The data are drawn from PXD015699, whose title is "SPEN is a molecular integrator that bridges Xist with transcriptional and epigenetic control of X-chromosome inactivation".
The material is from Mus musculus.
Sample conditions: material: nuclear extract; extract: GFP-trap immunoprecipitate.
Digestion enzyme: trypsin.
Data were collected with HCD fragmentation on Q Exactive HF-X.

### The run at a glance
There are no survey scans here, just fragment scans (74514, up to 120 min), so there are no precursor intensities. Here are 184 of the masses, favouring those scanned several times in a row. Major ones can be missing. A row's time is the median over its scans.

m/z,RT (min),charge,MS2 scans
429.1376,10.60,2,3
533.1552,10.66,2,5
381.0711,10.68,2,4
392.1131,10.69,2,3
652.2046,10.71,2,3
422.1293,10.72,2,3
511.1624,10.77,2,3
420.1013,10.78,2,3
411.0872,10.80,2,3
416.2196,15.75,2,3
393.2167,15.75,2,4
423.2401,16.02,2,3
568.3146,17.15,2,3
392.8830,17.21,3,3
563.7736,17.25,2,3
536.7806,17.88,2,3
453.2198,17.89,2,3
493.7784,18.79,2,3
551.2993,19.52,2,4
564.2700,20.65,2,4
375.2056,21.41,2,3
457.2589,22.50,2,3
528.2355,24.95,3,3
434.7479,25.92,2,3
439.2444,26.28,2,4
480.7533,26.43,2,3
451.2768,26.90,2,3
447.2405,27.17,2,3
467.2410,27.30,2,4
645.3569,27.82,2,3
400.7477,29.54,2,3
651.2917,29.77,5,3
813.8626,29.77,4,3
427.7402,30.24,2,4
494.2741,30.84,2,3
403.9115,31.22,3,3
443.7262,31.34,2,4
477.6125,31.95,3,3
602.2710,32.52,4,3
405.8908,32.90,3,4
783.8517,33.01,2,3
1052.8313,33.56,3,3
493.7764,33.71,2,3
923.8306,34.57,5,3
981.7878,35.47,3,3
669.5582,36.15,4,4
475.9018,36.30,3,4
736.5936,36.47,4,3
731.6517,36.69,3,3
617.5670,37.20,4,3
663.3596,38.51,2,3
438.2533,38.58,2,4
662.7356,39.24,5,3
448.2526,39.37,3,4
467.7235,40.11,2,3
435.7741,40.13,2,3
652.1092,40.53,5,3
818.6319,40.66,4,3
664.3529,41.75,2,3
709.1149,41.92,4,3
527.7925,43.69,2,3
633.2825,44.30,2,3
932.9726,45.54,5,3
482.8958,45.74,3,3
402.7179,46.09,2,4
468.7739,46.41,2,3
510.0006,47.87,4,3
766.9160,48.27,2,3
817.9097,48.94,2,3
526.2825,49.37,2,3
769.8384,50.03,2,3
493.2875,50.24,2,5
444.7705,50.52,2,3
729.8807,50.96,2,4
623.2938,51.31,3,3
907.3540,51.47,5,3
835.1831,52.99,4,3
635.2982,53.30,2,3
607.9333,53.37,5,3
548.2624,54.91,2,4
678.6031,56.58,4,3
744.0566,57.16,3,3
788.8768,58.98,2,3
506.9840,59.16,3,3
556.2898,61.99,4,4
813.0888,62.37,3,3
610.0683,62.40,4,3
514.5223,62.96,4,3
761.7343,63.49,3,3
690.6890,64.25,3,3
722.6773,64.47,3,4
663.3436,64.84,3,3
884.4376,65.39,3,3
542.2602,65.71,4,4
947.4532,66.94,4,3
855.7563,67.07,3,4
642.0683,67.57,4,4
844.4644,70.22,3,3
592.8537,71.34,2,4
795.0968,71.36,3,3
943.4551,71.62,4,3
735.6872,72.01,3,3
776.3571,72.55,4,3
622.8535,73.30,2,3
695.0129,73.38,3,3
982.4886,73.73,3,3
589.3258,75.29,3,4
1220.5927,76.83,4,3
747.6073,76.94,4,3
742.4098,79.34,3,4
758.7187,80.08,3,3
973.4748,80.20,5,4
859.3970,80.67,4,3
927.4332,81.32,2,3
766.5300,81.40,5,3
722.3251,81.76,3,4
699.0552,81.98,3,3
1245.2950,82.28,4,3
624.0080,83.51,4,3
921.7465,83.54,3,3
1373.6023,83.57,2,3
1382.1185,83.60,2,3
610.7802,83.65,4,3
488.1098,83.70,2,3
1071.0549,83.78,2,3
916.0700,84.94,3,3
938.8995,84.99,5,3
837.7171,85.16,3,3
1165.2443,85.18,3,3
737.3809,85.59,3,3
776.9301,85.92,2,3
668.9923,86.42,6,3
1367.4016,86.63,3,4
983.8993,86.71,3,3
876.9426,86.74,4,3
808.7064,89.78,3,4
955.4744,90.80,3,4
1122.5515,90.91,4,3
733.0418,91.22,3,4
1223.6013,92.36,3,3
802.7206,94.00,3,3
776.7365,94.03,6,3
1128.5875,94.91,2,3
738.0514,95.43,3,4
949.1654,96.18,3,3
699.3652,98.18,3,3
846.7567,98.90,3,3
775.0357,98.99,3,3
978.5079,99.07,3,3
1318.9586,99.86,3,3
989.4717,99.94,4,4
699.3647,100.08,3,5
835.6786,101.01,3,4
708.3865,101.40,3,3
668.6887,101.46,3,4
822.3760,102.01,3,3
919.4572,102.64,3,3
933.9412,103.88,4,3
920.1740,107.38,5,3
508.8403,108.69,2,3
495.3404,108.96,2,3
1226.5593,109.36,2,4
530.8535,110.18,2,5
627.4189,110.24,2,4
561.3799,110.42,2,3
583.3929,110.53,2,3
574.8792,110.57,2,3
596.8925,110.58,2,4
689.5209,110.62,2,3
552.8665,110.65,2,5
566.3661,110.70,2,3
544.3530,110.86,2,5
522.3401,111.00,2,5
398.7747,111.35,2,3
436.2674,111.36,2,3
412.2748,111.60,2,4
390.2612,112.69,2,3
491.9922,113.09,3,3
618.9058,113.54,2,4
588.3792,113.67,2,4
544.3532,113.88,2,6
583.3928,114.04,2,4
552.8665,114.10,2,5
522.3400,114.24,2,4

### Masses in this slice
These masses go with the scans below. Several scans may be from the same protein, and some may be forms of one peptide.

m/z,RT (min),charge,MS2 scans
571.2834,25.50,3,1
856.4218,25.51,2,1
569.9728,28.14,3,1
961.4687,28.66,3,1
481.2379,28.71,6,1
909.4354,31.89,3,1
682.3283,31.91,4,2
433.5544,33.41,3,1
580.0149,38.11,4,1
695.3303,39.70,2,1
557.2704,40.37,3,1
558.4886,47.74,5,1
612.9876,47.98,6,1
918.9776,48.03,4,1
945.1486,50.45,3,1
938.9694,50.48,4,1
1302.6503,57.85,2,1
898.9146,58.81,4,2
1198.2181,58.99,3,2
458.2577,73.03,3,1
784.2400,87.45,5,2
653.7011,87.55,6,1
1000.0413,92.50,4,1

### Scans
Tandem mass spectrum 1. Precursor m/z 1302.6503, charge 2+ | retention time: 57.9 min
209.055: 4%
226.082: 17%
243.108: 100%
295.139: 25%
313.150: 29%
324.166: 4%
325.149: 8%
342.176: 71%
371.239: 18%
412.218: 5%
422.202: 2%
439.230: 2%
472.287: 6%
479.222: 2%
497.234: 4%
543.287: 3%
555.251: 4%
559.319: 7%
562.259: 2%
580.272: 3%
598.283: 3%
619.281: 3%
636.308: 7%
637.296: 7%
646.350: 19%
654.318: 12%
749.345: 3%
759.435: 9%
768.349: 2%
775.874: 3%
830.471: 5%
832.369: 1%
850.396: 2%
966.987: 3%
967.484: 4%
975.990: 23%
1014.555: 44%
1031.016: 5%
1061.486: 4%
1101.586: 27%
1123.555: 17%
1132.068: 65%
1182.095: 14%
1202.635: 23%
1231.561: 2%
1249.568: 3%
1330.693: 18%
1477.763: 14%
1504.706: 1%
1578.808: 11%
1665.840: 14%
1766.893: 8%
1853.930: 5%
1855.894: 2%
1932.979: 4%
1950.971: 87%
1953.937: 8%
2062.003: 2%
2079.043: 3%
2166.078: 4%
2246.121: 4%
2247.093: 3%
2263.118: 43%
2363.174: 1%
Hits:
- NQVPSQPSTSTFQTSPSALSSTPVR, 99%
Protein: a variant or close relative of Nuclear receptor corepressor 1 (Ncor1, Q60974)
Peak labels:
mz,ion
371.24,y3
472.29,y4
559.32,y5
646.35,y6
759.44,y7
830.47,y8
1014.56,y10
1101.59,y11
1202.64,y12
1330.69,y13
1477.76,y14
1578.81,y15
1665.84,y16
1766.89,y17
1853.93,y18
1950.97,y19
975.99,y19++
2079.04,y20
2166.08,y21
2263.12,y22
1132.07,y22++
243.11,b2
342.18,b3
439.23,b4
654.32,b6
966.99,y19-H2O++
967.48,y19-NH3++
2062.00,y20-NH3
1031.02,y20-H2O++
1123.56,y22-NH3++
226.08,b2-NH3
324.17,b3-H2O
325.15,b3-NH3
422.20,b4-NH3
636.31,b6-H2O
637.30,b6-NH3
295.14,int. PSQ-H2O
313.15,int. PSQ
412.22,int. QVPS
497.23,int. PSQPS
598.28,int. PSQPST

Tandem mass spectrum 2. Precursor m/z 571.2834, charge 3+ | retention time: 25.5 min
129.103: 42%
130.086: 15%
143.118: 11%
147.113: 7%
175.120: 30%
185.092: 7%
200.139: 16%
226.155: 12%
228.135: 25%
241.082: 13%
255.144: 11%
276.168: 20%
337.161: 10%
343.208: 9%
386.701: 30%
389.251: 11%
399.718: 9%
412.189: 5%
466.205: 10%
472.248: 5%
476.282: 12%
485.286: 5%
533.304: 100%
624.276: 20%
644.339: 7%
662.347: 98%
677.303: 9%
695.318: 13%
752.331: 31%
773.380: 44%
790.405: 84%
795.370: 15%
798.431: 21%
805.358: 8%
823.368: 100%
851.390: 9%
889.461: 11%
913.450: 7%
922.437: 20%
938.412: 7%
Hits:
- AQHEGTAGAVQEGSITR, 99%
Protein: a variant or close relative of Nuclear receptor corepressor 1 (Ncor1, Q60974)
Peak labels:
mz,ion
175.12,y1
276.17,y2
389.25,y3
476.28,y4
533.30,y5
662.35,y6
790.41,y7
337.16,b3
466.21,b4
624.28,b6
695.32,b7
752.33,b8
823.37,b9
412.19,b9++
922.44,b10
644.34,y6-H2O
773.38,y7-NH3
386.70,y7-H2O++
472.25,y9-NH3++
677.30,b7-H2O
805.36,b9-H2O
795.37,a9
200.14,int. VQ-CO
228.14,int. VQ

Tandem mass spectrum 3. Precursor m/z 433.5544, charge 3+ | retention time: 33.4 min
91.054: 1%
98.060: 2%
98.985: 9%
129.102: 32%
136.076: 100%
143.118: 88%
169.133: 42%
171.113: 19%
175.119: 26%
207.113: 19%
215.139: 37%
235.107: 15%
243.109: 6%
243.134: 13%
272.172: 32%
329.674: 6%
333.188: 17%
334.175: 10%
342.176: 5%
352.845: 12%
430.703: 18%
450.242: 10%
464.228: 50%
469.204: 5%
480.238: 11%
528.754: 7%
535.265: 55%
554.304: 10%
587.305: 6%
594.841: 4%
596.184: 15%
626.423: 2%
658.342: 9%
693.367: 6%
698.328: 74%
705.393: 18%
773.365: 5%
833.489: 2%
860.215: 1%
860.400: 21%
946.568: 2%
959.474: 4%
Hits:
- LEPVSDAHFQR, 99%
Protein: a variant or close relative of Nuclear receptor corepressor 1 (Ncor1, Q60974)
Peak labels:
mz,ion
175.12,y1
450.24,y3
587.31,y4
658.34,y5
329.67,y5++
773.37,y6
860.40,y7
430.70,y7++
959.47,y8
480.24,y8++
352.85,y9+++
243.13,b2
215.14,a2

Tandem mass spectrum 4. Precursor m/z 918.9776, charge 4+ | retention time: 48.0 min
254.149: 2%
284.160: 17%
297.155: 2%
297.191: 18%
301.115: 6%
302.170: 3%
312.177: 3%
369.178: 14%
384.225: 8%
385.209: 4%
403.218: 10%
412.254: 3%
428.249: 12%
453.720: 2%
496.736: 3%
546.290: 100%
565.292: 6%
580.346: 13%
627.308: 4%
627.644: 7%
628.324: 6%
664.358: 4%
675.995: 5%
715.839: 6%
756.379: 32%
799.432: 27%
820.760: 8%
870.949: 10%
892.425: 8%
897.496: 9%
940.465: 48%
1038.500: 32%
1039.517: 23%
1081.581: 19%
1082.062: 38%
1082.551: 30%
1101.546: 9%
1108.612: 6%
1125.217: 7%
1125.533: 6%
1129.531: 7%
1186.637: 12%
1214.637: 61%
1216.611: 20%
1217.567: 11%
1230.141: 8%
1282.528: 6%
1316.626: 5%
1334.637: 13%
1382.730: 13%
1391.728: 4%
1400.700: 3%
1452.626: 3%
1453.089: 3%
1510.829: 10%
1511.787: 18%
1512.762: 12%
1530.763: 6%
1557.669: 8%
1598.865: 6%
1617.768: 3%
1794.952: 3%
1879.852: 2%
Hits:
- STLTPTQRESIPAKSPVPGVDPVVSHSPFDPHHR, 90%
Protein: a variant or close relative of Nuclear receptor corepressor 1 (Ncor1, Q60974)
Peak labels:
mz,ion
312.18,y2
546.29,y4
496.74,y8++
1129.53,y9
756.38,y13++
940.47,y17++
627.31,y17+++
1230.14,y23++
302.17,b3
403.22,b4
1101.55,b10
1214.64,b11
1382.73,b13
1510.83,b14
799.43,b15++
897.50,b17++
1081.58,b21++
284.16,b3-H2O
385.21,b4-H2O
1186.64,a11
254.15,int. VPG
297.19,int. PAK
369.18,int. PGVD
384.23,int. PAKS
412.25,int. KSPV
580.35,int. PAKSPV
627.64,y17+++ isotope

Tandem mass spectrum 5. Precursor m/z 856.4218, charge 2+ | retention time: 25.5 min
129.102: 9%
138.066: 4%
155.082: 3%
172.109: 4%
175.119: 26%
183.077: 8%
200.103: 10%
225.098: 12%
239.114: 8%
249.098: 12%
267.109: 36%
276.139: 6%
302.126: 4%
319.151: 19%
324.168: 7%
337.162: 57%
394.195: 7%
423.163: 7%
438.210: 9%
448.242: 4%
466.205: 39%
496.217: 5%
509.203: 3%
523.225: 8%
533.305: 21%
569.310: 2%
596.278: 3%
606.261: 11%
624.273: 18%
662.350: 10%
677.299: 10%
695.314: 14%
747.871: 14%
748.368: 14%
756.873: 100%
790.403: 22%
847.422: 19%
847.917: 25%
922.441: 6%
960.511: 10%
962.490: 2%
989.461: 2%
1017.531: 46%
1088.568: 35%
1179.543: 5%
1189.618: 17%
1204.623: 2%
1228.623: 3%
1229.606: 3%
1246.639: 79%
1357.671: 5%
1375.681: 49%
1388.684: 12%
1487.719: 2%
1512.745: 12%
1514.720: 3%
The same neutral mass as scan 2, in a different charge state and at about the same time. Recurring here: that scan's b4, b6, b7, b10, y1, y5, y6 and y7.
Hits:
- AQHEGTAGAVQEGSITR, 99%
Protein: a variant or close relative of Nuclear receptor corepressor 1 (Ncor1, Q60974)
Peak labels:
mz,ion
175.12,y1
533.31,y5
662.35,y6
790.40,y7
960.51,y9
1017.53,y10
1088.57,y11
1189.62,y12
1246.64,y13
1375.68,y14
1512.75,y15
756.87,y15++
200.10,b2
337.16,b3
466.21,b4
523.23,b5
624.27,b6
695.31,b7
922.44,b10
1179.54,b12
1228.62,y13-H2O
1229.61,y13-NH3
1357.67,y14-H2O
747.87,y15-H2O++
748.37,y15-NH3++
183.08,b2-NH3
319.15,b3-H2O
606.26,b6-H2O
677.30,b7-H2O
172.11,a2
438.21,a4
596.28,a6
847.42,precursor-H2O++
239.11,int. HE-CO
249.10,int. HE-H2O
267.11,int. HE
847.92,precursor-H2O++ isotope

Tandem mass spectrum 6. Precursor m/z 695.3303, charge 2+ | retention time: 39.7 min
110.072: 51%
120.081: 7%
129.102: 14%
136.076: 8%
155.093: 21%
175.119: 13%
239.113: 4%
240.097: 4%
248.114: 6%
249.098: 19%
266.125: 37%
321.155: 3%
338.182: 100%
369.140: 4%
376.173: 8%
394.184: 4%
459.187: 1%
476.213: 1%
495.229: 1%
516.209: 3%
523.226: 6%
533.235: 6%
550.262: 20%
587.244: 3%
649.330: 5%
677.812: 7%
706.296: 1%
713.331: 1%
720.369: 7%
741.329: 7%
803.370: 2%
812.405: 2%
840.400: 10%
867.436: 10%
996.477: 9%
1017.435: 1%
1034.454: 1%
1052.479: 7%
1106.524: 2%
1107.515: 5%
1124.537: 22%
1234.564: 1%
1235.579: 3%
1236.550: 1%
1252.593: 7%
Hits:
- HQQEFAVPDYR, 99%
Protein: Nuclear receptor corepressor 1 (Ncor1, Q60974)
Peak labels:
mz,ion
175.12,y1
338.18,y2
550.26,y4
649.33,y5
720.37,y6
867.44,y7
996.48,y8
1124.54,y9
1252.59,y10
266.13,b2
394.18,b3
523.23,b4
741.33,b6
840.40,b7
1052.48,b9
321.16,y2-NH3
533.24,y4-NH3
1106.52,y9-H2O
1107.52,y9-NH3
1235.58,y10-NH3
248.11,b2-H2O
249.10,b2-NH3
376.17,b3-H2O
495.23,a4
713.33,a6
812.41,a7
476.21,int. QEFA
110.07,immonium H
120.08,immonium F
136.08,immonium Y

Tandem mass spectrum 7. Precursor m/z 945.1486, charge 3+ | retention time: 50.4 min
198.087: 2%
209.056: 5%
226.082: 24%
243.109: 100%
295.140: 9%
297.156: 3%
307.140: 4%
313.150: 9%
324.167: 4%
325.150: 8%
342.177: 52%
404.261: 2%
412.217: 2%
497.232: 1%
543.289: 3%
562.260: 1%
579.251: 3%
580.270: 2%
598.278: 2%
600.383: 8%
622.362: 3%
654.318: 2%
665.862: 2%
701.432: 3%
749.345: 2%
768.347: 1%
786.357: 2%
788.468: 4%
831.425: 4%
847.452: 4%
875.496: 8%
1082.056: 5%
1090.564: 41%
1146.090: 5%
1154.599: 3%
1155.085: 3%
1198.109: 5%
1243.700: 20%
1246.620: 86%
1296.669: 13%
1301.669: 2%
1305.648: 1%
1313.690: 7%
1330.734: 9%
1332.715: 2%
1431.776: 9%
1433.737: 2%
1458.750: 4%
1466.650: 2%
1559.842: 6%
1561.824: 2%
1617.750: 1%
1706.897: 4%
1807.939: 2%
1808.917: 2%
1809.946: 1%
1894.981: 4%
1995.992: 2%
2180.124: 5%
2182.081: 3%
Against scan 1, this peptide measures about 229.14 Da heavier. Recurring here: that scan's b2, b3 and b6. Shifted by that mass: scan 1's y3 to 600.38 (y5 here), y4 to 701.43 (y6 here), y5 to 788.47 (y7 here), y6 to 875.50 (y8 here), y10 to 1243.70 (y12 here).
Hits:
- NQVPSQPSTSTFQTSPSALSSTPVRTK, 99%
Protein: a variant or close relative of Nuclear receptor corepressor 1 (Ncor1, Q60974)
Peak labels:
mz,ion
404.26,y3
600.38,y5
701.43,y6
788.47,y7
875.50,y8
1243.70,y12
622.36,y12++
1330.73,y13
665.86,y13++
1431.78,y14
1559.84,y15
1706.90,y16
1807.94,y17
1894.98,y18
2180.12,y21
1090.56,y21++
1154.60,y22++
1198.11,y23++
1246.62,y24++
831.43,y24+++
243.11,b2
342.18,b3
654.32,b6
1313.69,y13-NH3
1082.06,y21-NH3++
1146.09,y22-NH3++
226.08,b2-NH3
324.17,b3-H2O
325.15,b3-NH3
295.14,int. PSQ-H2O
313.15,int. PSQ
412.22,int. QVPS
497.23,int. PSQPS

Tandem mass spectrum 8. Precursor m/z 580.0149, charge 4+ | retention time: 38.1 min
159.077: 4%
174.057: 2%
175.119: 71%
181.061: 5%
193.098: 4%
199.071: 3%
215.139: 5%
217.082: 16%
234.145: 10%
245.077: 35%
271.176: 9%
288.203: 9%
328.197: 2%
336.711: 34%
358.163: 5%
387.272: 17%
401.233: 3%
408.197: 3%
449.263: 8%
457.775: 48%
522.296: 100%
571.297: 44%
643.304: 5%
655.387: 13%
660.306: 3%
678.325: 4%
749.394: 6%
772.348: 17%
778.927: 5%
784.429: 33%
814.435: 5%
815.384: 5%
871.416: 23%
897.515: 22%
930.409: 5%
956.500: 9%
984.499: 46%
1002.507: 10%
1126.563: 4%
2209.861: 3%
Hits:
- TGYEQFHSGPSPVDHDSLESK, 90%
Protein: a variant or close relative of Nuclear receptor corepressor 1 (Ncor1, Q60974)
Peak labels:
mz,ion
234.15,y2
678.33,y6
815.38,y7
408.20,y7++
930.41,y8
159.08,b2

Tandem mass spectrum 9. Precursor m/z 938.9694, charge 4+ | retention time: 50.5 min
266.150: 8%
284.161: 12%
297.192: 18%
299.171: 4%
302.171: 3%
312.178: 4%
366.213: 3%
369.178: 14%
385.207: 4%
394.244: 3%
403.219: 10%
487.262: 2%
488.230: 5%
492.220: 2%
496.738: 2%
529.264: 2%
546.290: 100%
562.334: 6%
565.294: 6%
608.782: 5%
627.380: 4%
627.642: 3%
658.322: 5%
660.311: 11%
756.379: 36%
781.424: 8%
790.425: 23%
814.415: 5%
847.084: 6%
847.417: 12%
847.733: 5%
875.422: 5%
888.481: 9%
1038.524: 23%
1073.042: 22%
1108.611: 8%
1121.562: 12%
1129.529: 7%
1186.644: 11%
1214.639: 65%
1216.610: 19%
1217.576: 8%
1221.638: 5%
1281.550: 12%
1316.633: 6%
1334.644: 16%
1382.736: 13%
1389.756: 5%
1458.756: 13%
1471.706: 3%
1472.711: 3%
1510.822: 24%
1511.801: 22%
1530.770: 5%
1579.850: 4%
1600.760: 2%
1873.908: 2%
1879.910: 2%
Against scan 4, this peptide measures about 79.97 Da heavier. The peaks in common include that scan's b11, b13, b14, y2, y4, y8++, y9 and y13++. Shifted by that mass, divided by the ion's charge: scan 4's b21++ to 1121.56.
Hits:
- STLTPTQRESIPAKS[+79.9663]PVPGVDPVVSHSPFDPHHR, 90%
Protein: a variant or close relative of Nuclear receptor corepressor 1 (Ncor1, Q60974)
Peak labels:
mz,ion
312.18,y2
546.29,y4
496.74,y8++
1129.53,y9
608.78,y10++
658.32,y11++
756.38,y13++
1879.91,y17
1038.52,y19++
847.08,y23+++
302.17,b3
403.22,b4
1214.64,b11
1382.74,b13
1510.82,b14
1121.56,b21++
529.26,y4-NH3
488.23,y8-NH3++
1073.04,y20-H3PO4++
284.16,b3-H2O
385.21,b4-H2O
1579.85,b15-H3PO4
790.43,b15-H3PO4++
888.48,b17-H3PO4++
1186.64,a11
297.19,int. PAK
369.18,int. PGVD
492.22,int. KS[+79.9663]PV
565.29,int. PVPGVD
660.31,int. PAKS[+79.9663]PV
847.42,y23+++ isotope

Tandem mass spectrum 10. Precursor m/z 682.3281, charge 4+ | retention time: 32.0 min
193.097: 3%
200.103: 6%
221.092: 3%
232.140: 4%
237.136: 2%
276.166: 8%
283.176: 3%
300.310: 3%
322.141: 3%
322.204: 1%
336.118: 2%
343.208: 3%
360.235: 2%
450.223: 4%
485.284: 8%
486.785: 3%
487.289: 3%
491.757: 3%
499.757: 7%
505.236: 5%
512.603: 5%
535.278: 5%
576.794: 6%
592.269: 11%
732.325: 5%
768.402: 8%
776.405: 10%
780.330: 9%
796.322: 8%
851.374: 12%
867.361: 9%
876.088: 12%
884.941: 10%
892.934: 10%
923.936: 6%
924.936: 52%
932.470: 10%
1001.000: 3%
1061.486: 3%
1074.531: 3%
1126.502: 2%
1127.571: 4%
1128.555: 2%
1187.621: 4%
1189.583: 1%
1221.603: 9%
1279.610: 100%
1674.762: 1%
Hits:
- TGYEQFHSGPSPVDHDSLESKRPR, 90%
Protein: a variant or close relative of Nuclear receptor corepressor 1 (Ncor1, Q60974)
Peak labels:
mz,ion
322.20,y5++
486.79,y8++
768.40,y13++
512.60,y13+++
932.47,y17++
1001.00,y18++
1074.53,y19++
322.14,b3
487.29,y8++ isotope

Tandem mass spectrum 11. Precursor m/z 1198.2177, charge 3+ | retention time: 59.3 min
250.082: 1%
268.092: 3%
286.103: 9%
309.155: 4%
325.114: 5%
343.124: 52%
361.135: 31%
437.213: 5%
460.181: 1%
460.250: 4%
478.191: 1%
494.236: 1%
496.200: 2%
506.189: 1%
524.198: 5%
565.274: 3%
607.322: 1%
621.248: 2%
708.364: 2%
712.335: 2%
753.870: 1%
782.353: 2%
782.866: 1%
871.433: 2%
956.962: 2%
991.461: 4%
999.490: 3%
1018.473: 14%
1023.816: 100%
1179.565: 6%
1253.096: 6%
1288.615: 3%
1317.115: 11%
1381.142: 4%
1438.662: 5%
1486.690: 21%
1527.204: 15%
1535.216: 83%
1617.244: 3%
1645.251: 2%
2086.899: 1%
Hits:
- [+42.0106]-SSSGYPPNQGAFSTEQSRYPSHSVQYTFPSTR, 99%
Protein: a variant or close relative of Nuclear receptor corepressor 1 (Ncor1, Q60974)
Peak labels:
mz,ion
460.25,y4
607.32,y5
708.36,y6
871.43,y7
999.49,y8
753.87,y13++
956.96,y16++
1179.57,y20++
1253.10,y21++
1288.62,y22++
1317.12,y23++
1381.14,y24++
1486.69,y26++
1535.22,y27++
1645.25,y29++
361.14,b4
524.20,b5
621.25,b6
2086.90,b19
286.10,b3-H2O
343.12,b4-H2O
506.19,b5-H2O
496.20,a5
309.16,int. PPN
437.21,int. PPNQ
494.24,int. PPNQG
565.27,int. PPNQGA

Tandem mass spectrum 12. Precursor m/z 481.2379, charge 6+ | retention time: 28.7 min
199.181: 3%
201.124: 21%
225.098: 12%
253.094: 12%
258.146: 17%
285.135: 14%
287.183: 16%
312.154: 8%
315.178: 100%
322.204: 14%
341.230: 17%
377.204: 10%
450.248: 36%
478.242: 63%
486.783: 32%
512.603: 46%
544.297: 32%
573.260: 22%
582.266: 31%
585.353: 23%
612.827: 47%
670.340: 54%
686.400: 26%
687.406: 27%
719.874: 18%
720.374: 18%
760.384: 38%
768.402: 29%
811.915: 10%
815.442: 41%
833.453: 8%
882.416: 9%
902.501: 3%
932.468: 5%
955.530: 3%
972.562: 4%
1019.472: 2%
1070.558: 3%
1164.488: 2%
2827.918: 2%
Relative to scan 10, the neutral mass is about 156.10 Da heavier. The peaks in common include scan 10's y5++, y8++, y13++, y13+++ and y17++. Shifted by that mass: scan 10's b3 to 478.24 (b4 here).
Hits:
- RTGYEQFHSGPSPVDHDSLESKRPR, 99%
Protein: a variant or close relative of Nuclear receptor corepressor 1 (Ncor1, Q60974)
Peak labels:
mz,ion
322.20,y5++
972.56,y8
486.78,y8++
544.30,y9++
612.83,y10++
670.34,y11++
719.87,y12++
768.40,y13++
512.60,y13+++
811.92,y14++
932.47,y17++
315.18,b3
478.24,b4
882.42,b7
1019.47,b8
582.27,b10++
955.53,y8-NH3
1070.56,y9-NH3
573.26,b10-H2O++
287.18,a3
450.25,a4
201.12,int. SL
225.10,int. HS
253.09,int. DH
285.14,int. FH
312.15,int. PVD
720.37,y12++ isotope

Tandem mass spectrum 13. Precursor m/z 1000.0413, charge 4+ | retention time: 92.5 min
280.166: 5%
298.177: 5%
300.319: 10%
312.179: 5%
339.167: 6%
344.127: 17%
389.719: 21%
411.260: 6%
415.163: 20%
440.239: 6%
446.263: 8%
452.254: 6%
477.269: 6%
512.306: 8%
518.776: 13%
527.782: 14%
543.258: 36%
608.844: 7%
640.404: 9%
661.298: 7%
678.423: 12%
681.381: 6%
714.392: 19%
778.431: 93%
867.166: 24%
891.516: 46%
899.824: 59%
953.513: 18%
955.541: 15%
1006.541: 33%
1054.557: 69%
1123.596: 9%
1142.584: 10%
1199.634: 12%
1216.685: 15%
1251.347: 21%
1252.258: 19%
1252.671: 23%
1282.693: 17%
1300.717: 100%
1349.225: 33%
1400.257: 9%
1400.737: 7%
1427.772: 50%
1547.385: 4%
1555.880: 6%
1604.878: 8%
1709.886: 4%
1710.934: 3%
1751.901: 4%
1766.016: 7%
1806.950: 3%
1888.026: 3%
Hits:
- VFPMDAKPSLLTPPGSILISS[+79.9663]PIKPNPLDLPQLQHR, 60%
- VFPMDAKPSLLTPPGSILIS[+79.9663]SPIKPNPLDLPQLQHR, 25%
Same sequence; the site is what is uncertain.
Protein: a variant or close relative of Nuclear receptor corepressor 1 (Ncor1, Q60974)
Peak labels (first sequence):
mz,ion
312.18,y2
440.24,y3
681.38,y5
778.43,y6
389.72,y6++
891.52,y7
446.26,y7++
1006.54,y8
1216.69,y10
608.84,y10++
1427.77,y12
714.39,y12++
1555.88,y13
1766.02,y15
1123.60,y19++
1349.23,y24++
899.82,y24+++
1604.88,y29++
661.30,b6
1199.63,b11
1300.72,b12
1282.69,b12-H2O
280.17,int. PSL-H2O
298.18,int. PSL
339.17,int. PPGS
344.13,int. PMD
411.26,int. PSLL
415.16,int. PMDA
512.31,int. PSLLT
543.26,int. PMDAK

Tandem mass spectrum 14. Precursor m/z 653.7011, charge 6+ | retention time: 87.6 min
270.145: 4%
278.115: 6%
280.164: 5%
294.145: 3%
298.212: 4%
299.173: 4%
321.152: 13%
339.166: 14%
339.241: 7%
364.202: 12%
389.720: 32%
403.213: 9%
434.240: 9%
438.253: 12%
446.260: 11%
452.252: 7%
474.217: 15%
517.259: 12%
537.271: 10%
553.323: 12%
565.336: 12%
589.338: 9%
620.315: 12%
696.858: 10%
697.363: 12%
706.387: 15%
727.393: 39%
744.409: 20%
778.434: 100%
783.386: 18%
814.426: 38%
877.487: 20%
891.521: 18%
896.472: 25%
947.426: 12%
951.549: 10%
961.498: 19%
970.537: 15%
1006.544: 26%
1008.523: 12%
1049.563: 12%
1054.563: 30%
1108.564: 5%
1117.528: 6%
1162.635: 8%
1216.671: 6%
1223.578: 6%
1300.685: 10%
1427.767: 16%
Hits:
- VFPMDAKPSLLTPPGSILISSPIKPNPLDLPQLQHR, 90%
Protein: a variant or close relative of Nuclear receptor corepressor 1 (Ncor1, Q60974)
Peak labels:
mz,ion
553.32,y4
778.43,y6
389.72,y6++
891.52,y7
446.26,y7++
1006.54,y8
1216.67,y10
1427.77,y12
589.34,y15+++
970.54,y17++
1300.69,b12
339.17,int. PPGS
339.24,int. PIK
452.25,int. PPGSI
565.34,int. PPGSIL

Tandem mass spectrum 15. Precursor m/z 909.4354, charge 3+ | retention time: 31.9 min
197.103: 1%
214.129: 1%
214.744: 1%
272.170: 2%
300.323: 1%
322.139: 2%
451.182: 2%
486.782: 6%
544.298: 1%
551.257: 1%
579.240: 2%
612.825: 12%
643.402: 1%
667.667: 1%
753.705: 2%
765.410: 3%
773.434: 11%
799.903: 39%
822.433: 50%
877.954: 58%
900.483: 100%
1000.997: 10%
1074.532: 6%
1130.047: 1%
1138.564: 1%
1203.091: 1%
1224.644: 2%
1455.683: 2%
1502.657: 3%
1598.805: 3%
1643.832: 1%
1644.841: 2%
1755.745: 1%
Same neutral mass as scan 10, at another charge and at about the same time. Shared peaks include scan 10's b3, y8++, y18++ and y19++.
Hits:
- TGYEQFHSGPSPVDHDSLESKRPR, 90%
Protein: a variant or close relative of Nuclear receptor corepressor 1 (Ncor1, Q60974)
Peak labels:
mz,ion
272.17,y2
643.40,y5
486.78,y8++
544.30,y9++
1224.64,y10
612.83,y10++
1001.00,y18++
1074.53,y19++
1138.56,y20++
1203.09,y21++
322.14,b3
451.18,b4
579.24,b5
1502.66,b14
1130.05,y20-NH3++

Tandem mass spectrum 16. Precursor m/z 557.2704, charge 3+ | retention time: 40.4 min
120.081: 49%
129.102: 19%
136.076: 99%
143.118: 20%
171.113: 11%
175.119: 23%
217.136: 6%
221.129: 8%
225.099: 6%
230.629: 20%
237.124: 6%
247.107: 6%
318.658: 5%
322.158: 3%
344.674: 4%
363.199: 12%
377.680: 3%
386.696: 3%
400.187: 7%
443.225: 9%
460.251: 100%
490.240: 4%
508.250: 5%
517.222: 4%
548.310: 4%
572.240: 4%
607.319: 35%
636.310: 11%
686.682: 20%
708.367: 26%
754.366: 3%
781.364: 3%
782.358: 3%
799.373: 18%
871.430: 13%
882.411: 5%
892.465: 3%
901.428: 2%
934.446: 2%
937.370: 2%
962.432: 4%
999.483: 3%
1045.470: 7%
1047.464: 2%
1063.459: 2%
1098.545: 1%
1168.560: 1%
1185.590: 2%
Against scan 11, this peptide measures about 1922.84 Da lighter. Shared peaks include that scan's y4, y5, y6, y7 and y8.
Hits:
- YPSHSVQYTFPSTR, 99%
Protein: a variant or close relative of Nuclear receptor corepressor 1 (Ncor1, Q60974)
Peak labels:
mz,ion
175.12,y1
363.20,y3
460.25,y4
230.63,y4++
607.32,y5
708.37,y6
871.43,y7
999.48,y8
1185.59,y10
572.24,b5
799.37,b7
400.19,b7++
962.43,b8
443.23,y4-NH3
1168.56,y10-NH3
781.36,b7-H2O
1045.47,b9-H2O
934.45,a8
225.10,int. SH
508.25,int. PSHSV
636.31,int. PSHSVQ
120.08,immonium F
136.08,immonium Y

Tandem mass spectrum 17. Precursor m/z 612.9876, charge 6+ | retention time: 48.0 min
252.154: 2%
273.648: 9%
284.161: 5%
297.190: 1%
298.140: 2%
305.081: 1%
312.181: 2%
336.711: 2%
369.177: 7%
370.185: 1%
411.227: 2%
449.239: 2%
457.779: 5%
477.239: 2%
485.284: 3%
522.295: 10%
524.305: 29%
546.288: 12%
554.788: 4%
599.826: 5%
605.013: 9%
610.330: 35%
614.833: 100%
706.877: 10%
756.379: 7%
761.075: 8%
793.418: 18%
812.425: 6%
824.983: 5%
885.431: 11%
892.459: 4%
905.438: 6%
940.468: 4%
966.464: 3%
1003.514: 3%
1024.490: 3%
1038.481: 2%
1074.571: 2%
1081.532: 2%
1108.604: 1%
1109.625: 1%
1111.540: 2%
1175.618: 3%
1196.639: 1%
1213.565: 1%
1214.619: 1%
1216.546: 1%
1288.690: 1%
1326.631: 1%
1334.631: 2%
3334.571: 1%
Same neutral mass as scan 4, at another charge and at about the same time. Recurring here: scan 4's b11, y2, y4, y13++ and y17++.
Hits:
- STLTPTQRESIPAKSPVPGVDPVVSHSPFDPHHR, 60%
Protein: a variant or close relative of Nuclear receptor corepressor 1 (Ncor1, Q60974), if the peptide is right
Peak labels:
mz,ion
312.18,y2
449.24,y3
546.29,y4
273.65,y4++
905.44,y7
1216.55,y10
756.38,y13++
940.47,y17++
1214.62,b11
1111.54,y9-H2O
284.16,b3-H2O
1196.64,b11-H2O

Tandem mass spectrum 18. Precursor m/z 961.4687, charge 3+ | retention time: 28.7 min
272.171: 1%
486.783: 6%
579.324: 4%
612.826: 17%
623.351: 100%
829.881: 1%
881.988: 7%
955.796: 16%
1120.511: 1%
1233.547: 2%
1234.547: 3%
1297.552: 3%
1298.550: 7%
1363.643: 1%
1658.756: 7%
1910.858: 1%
Relative to scan 15, this peptide measures about 156.10 Da heavier. Shared peaks include scan 15's y2, y8++ and y10++. Moved by the same mass: that scan's b14 to 1658.76 (b15 here).
Hits:
- RTGYEQFHSGPSPVDHDSLESKRPR, 60%
Protein: a variant or close relative of Nuclear receptor corepressor 1 (Ncor1, Q60974), if the peptide is right
Peak labels:
mz,ion
272.17,y2
486.78,y8++
612.83,y10++
1363.64,y24++
1658.76,b15
829.88,b15++
1910.86,b17
1120.51,b20++
955.80,precursor-NH3+++

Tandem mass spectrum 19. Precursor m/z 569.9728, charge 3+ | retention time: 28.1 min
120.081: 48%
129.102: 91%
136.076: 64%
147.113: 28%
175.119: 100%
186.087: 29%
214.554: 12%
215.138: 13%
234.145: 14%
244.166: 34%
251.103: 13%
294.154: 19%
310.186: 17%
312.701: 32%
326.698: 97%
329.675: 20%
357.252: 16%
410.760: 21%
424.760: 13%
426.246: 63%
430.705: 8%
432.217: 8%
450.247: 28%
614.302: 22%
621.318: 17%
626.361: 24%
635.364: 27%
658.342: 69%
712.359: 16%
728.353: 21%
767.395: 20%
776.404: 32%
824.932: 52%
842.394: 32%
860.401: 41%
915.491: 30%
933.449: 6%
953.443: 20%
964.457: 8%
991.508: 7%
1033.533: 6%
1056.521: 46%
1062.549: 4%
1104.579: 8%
Against scan 3, this peptide measures about 409.26 Da heavier. Shared peaks include that scan's y1, y3, y5, y5++, y7 and y7++.
Hits:
- RPRLEPVSDAHFQR, 99%
Protein: a variant or close relative of Nuclear receptor corepressor 1 (Ncor1, Q60974)
Peak labels:
mz,ion
175.12,y1
450.25,y3
294.15,y4++
658.34,y5
329.68,y5++
860.40,y7
430.71,y7++
1056.52,y9
776.40,y13++
326.70,b5++
424.76,b7++
767.40,b13++
842.39,y7-H2O
635.36,b5-NH3
1104.58,b10-NH3
621.32,b11-NH3++
120.08,immonium F

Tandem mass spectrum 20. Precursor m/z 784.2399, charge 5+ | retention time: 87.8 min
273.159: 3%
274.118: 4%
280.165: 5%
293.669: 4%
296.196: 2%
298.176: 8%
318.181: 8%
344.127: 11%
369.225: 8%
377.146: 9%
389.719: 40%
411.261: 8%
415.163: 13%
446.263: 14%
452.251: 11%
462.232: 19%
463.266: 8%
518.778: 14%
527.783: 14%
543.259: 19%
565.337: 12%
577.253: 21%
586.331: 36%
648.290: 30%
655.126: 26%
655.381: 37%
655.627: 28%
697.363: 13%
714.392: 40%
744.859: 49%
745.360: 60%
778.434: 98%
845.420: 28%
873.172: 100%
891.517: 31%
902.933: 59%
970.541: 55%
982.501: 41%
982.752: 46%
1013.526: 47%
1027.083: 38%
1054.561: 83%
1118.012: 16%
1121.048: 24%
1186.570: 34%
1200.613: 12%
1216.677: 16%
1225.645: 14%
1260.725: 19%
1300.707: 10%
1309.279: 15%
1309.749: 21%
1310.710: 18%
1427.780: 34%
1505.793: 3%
The same neutral mass as scan 14, at another charge and at about the same time. Shared peaks include scan 14's b12, y6, y6++, y7, y7++, y10, y12 and y17++.
Hits:
- VFPMDAKPSLLTPPGSILISSPIKPNPLDLPQLQHR, 60%
Protein: a variant or close relative of Nuclear receptor corepressor 1 (Ncor1, Q60974), if the peptide is right
Peak labels:
mz,ion
778.43,y6
389.72,y6++
891.52,y7
446.26,y7++
1216.68,y10
1427.78,y12
714.39,y12++
970.54,y17++
1027.08,y18++
1260.73,y23++
873.17,y24+++
1300.71,b12
280.17,int. PSL-H2O
298.18,int. PSL
344.13,int. PMD
411.26,int. PSLL
415.16,int. PMDA
452.25,int. PPGSI
543.26,int. PMDAK
565.34,int. PPGSIL

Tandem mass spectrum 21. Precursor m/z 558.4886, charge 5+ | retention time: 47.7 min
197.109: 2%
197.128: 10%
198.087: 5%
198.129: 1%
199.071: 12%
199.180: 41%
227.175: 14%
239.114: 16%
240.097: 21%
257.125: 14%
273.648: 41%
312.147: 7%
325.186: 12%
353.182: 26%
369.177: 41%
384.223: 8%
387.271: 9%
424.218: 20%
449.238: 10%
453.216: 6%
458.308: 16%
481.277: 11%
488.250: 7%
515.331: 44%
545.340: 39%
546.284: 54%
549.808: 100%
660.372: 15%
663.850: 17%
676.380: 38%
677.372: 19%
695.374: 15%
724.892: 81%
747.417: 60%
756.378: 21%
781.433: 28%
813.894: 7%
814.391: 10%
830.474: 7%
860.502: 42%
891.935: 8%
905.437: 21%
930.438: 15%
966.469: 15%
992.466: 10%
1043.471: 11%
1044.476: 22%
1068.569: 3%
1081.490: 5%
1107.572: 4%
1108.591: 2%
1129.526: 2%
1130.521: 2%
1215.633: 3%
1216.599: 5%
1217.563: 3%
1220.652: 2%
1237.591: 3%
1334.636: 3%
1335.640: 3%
Relative to scan 4, this peptide measures about 884.47 Da lighter. The peaks in common include that scan's y4, y9 and y13++.
Hits:
- ESIPAKSPVPGVDPVVSHSPFDPHHR, 90%
Protein: a variant or close relative of Nuclear receptor corepressor 1 (Ncor1, Q60974)
Peak labels:
mz,ion
449.24,y3
546.28,y4
273.65,y4++
905.44,y7
453.22,y7++
992.47,y8
1129.53,y9
756.38,y13++
813.89,y14++
891.94,y16++
199.07,b2-H2O
695.37,b7-H2O
814.39,y14++ isotope
1130.52,y9 isotope
Probable co-eluting peptide: QQIAMSAIVR, charge 2, m/z 558.81; its peaks: b2 257.13, y3 387.27, y4 458.31, y5 545.34, y6 676.38, y7 747.42, y8 860.50

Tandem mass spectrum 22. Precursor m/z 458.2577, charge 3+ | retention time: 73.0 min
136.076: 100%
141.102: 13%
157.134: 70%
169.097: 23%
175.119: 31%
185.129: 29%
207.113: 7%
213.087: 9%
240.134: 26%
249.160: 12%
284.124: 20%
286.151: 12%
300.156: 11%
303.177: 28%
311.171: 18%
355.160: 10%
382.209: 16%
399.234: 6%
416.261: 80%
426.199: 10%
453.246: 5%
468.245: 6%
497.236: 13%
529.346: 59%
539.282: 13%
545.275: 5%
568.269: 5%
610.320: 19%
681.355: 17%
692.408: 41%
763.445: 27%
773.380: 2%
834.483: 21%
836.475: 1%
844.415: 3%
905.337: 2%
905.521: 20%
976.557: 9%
Hits:
- ALDPAAAAYLLQR, 99%
Protein: a variant or close relative of Nuclear receptor corepressor 1 (Ncor1, Q60974)
Peak labels:
mz,ion
175.12,y1
303.18,y2
416.26,y3
529.35,y4
692.41,y5
763.45,y6
834.48,y7
905.52,y8
976.56,y9
185.13,b2
300.16,b3
468.25,b5
539.28,b6
610.32,b7
681.36,b8
844.42,b9
286.15,y2-NH3
399.23,y3-NH3
157.13,a2
141.10,int. PA-CO
169.10,int. PA
213.09,int. DP
240.13,int. PAA
284.12,int. DPA
311.17,int. PAAA
355.16,int. DPAA
382.21,int. PAAAA
545.28,int. PAAAAY
136.08,immonium Y

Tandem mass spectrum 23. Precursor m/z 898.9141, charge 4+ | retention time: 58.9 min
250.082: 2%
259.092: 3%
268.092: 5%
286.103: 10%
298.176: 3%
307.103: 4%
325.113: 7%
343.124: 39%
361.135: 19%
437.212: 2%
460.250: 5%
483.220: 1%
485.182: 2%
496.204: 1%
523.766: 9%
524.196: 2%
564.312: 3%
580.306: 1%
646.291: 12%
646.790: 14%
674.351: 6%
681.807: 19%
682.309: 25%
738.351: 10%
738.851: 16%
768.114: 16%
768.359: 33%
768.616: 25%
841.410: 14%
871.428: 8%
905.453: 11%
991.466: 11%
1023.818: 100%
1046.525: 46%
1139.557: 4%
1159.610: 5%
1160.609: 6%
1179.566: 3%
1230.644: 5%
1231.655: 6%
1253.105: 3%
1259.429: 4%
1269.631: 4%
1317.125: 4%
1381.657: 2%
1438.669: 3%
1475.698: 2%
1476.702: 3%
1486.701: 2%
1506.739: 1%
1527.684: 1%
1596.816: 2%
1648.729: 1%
The same neutral mass as scan 11, in a different charge state and at about the same time. Shared peaks include scan 11's b4, b5, y4, y7, y20++, y21++, y23++ and y26++.
Hits:
- [+42.0106]-SSSGYPPNQGAFSTEQSRYPSHSVQYTFPSTR, 90%
Protein: a variant or close relative of Nuclear receptor corepressor 1 (Ncor1, Q60974)
Peak labels:
mz,ion
460.25,y4
871.43,y7
1506.74,y13
1179.57,y20++
1253.11,y21++
1317.13,y23++
1486.70,y26++
991.47,y26+++
1023.82,y27+++
361.14,b4
524.20,b5
286.10,b3-H2O
343.12,b4-H2O
496.20,a5
437.21,int. PPNQ

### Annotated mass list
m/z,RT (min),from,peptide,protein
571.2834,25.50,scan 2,AQHEGTAGAVQEGSITR,a variant or close relative of Ncor1
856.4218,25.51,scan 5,AQHEGTAGAVQEGSITR,a variant or close relative of Ncor1
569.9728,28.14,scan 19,RPRLEPVSDAHFQR,a variant or close relative of Ncor1
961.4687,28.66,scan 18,RTGYEQFHSGPSPVDHDSLESKRPR (uncertain),"a variant or close relative of Ncor1, if the peptide is right"
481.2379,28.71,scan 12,RTGYEQFHSGPSPVDHDSLESKRPR,a variant or close relative of Ncor1
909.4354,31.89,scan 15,TGYEQFHSGPSPVDHDSLESKRPR,a variant or close relative of Ncor1
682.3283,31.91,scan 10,TGYEQFHSGPSPVDHDSLESKRPR,a variant or close relative of Ncor1
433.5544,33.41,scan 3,LEPVSDAHFQR,a variant or close relative of Ncor1
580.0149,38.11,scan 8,TGYEQFHSGPSPVDHDSLESK,a variant or close relative of Ncor1
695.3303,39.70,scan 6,HQQEFAVPDYR,Ncor1
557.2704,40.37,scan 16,YPSHSVQYTFPSTR,a variant or close relative of Ncor1
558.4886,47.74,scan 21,ESIPAKSPVPGVDPVVSHSPFDPHHR,a variant or close relative of Ncor1
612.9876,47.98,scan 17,STLTPTQRESIPAKSPVPGVDPVVSHSPFDPHHR (uncertain),"a variant or close relative of Ncor1, if the peptide is right"
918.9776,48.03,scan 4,STLTPTQRESIPAKSPVPGVDPVVSHSPFDPHHR,a variant or close relative of Ncor1
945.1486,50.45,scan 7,NQVPSQPSTSTFQTSPSALSSTPVRTK,a variant or close relative of Ncor1
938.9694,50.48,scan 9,STLTPTQRESIPAKS[+79.9663]PVPGVDPVVSHSPFDPHHR,a variant or close relative of Ncor1
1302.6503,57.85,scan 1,NQVPSQPSTSTFQTSPSALSSTPVR,a variant or close relative of Ncor1
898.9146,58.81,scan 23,[+42.0106]-SSSGYPPNQGAFSTEQSRYPSHSVQYTFPSTR,a variant or close relative of Ncor1
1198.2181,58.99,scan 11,[+42.0106]-SSSGYPPNQGAFSTEQSRYPSHSVQYTFPSTR,a variant or close relative of Ncor1
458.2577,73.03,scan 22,ALDPAAAAYLLQR,a variant or close relative of Ncor1
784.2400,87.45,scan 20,VFPMDAKPSLLTPPGSILISSPIKPNPLDLPQLQHR (uncertain),"a variant or close relative of Ncor1, if the peptide is right"
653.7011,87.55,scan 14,VFPMDAKPSLLTPPGSILISSPIKPNPLDLPQLQHR,a variant or close relative of Ncor1
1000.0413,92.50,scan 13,VFPMDAKPSLLTPPGSILISS[+79.9663]PIKPNPLDLPQLQHR (site uncertain),a variant or close relative of Ncor1

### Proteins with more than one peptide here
- Scans 1, 2, 3, 4, 5, 6, 7, 8, 9, 10, 11, 12, 13, 14, 15, 16, 19, 21, 22 and 23: 15 peptides of Nuclear receptor corepressor 1 (Ncor1, Q60974) or of its close relatives. Scans 17, 18 and 20 may belong here too.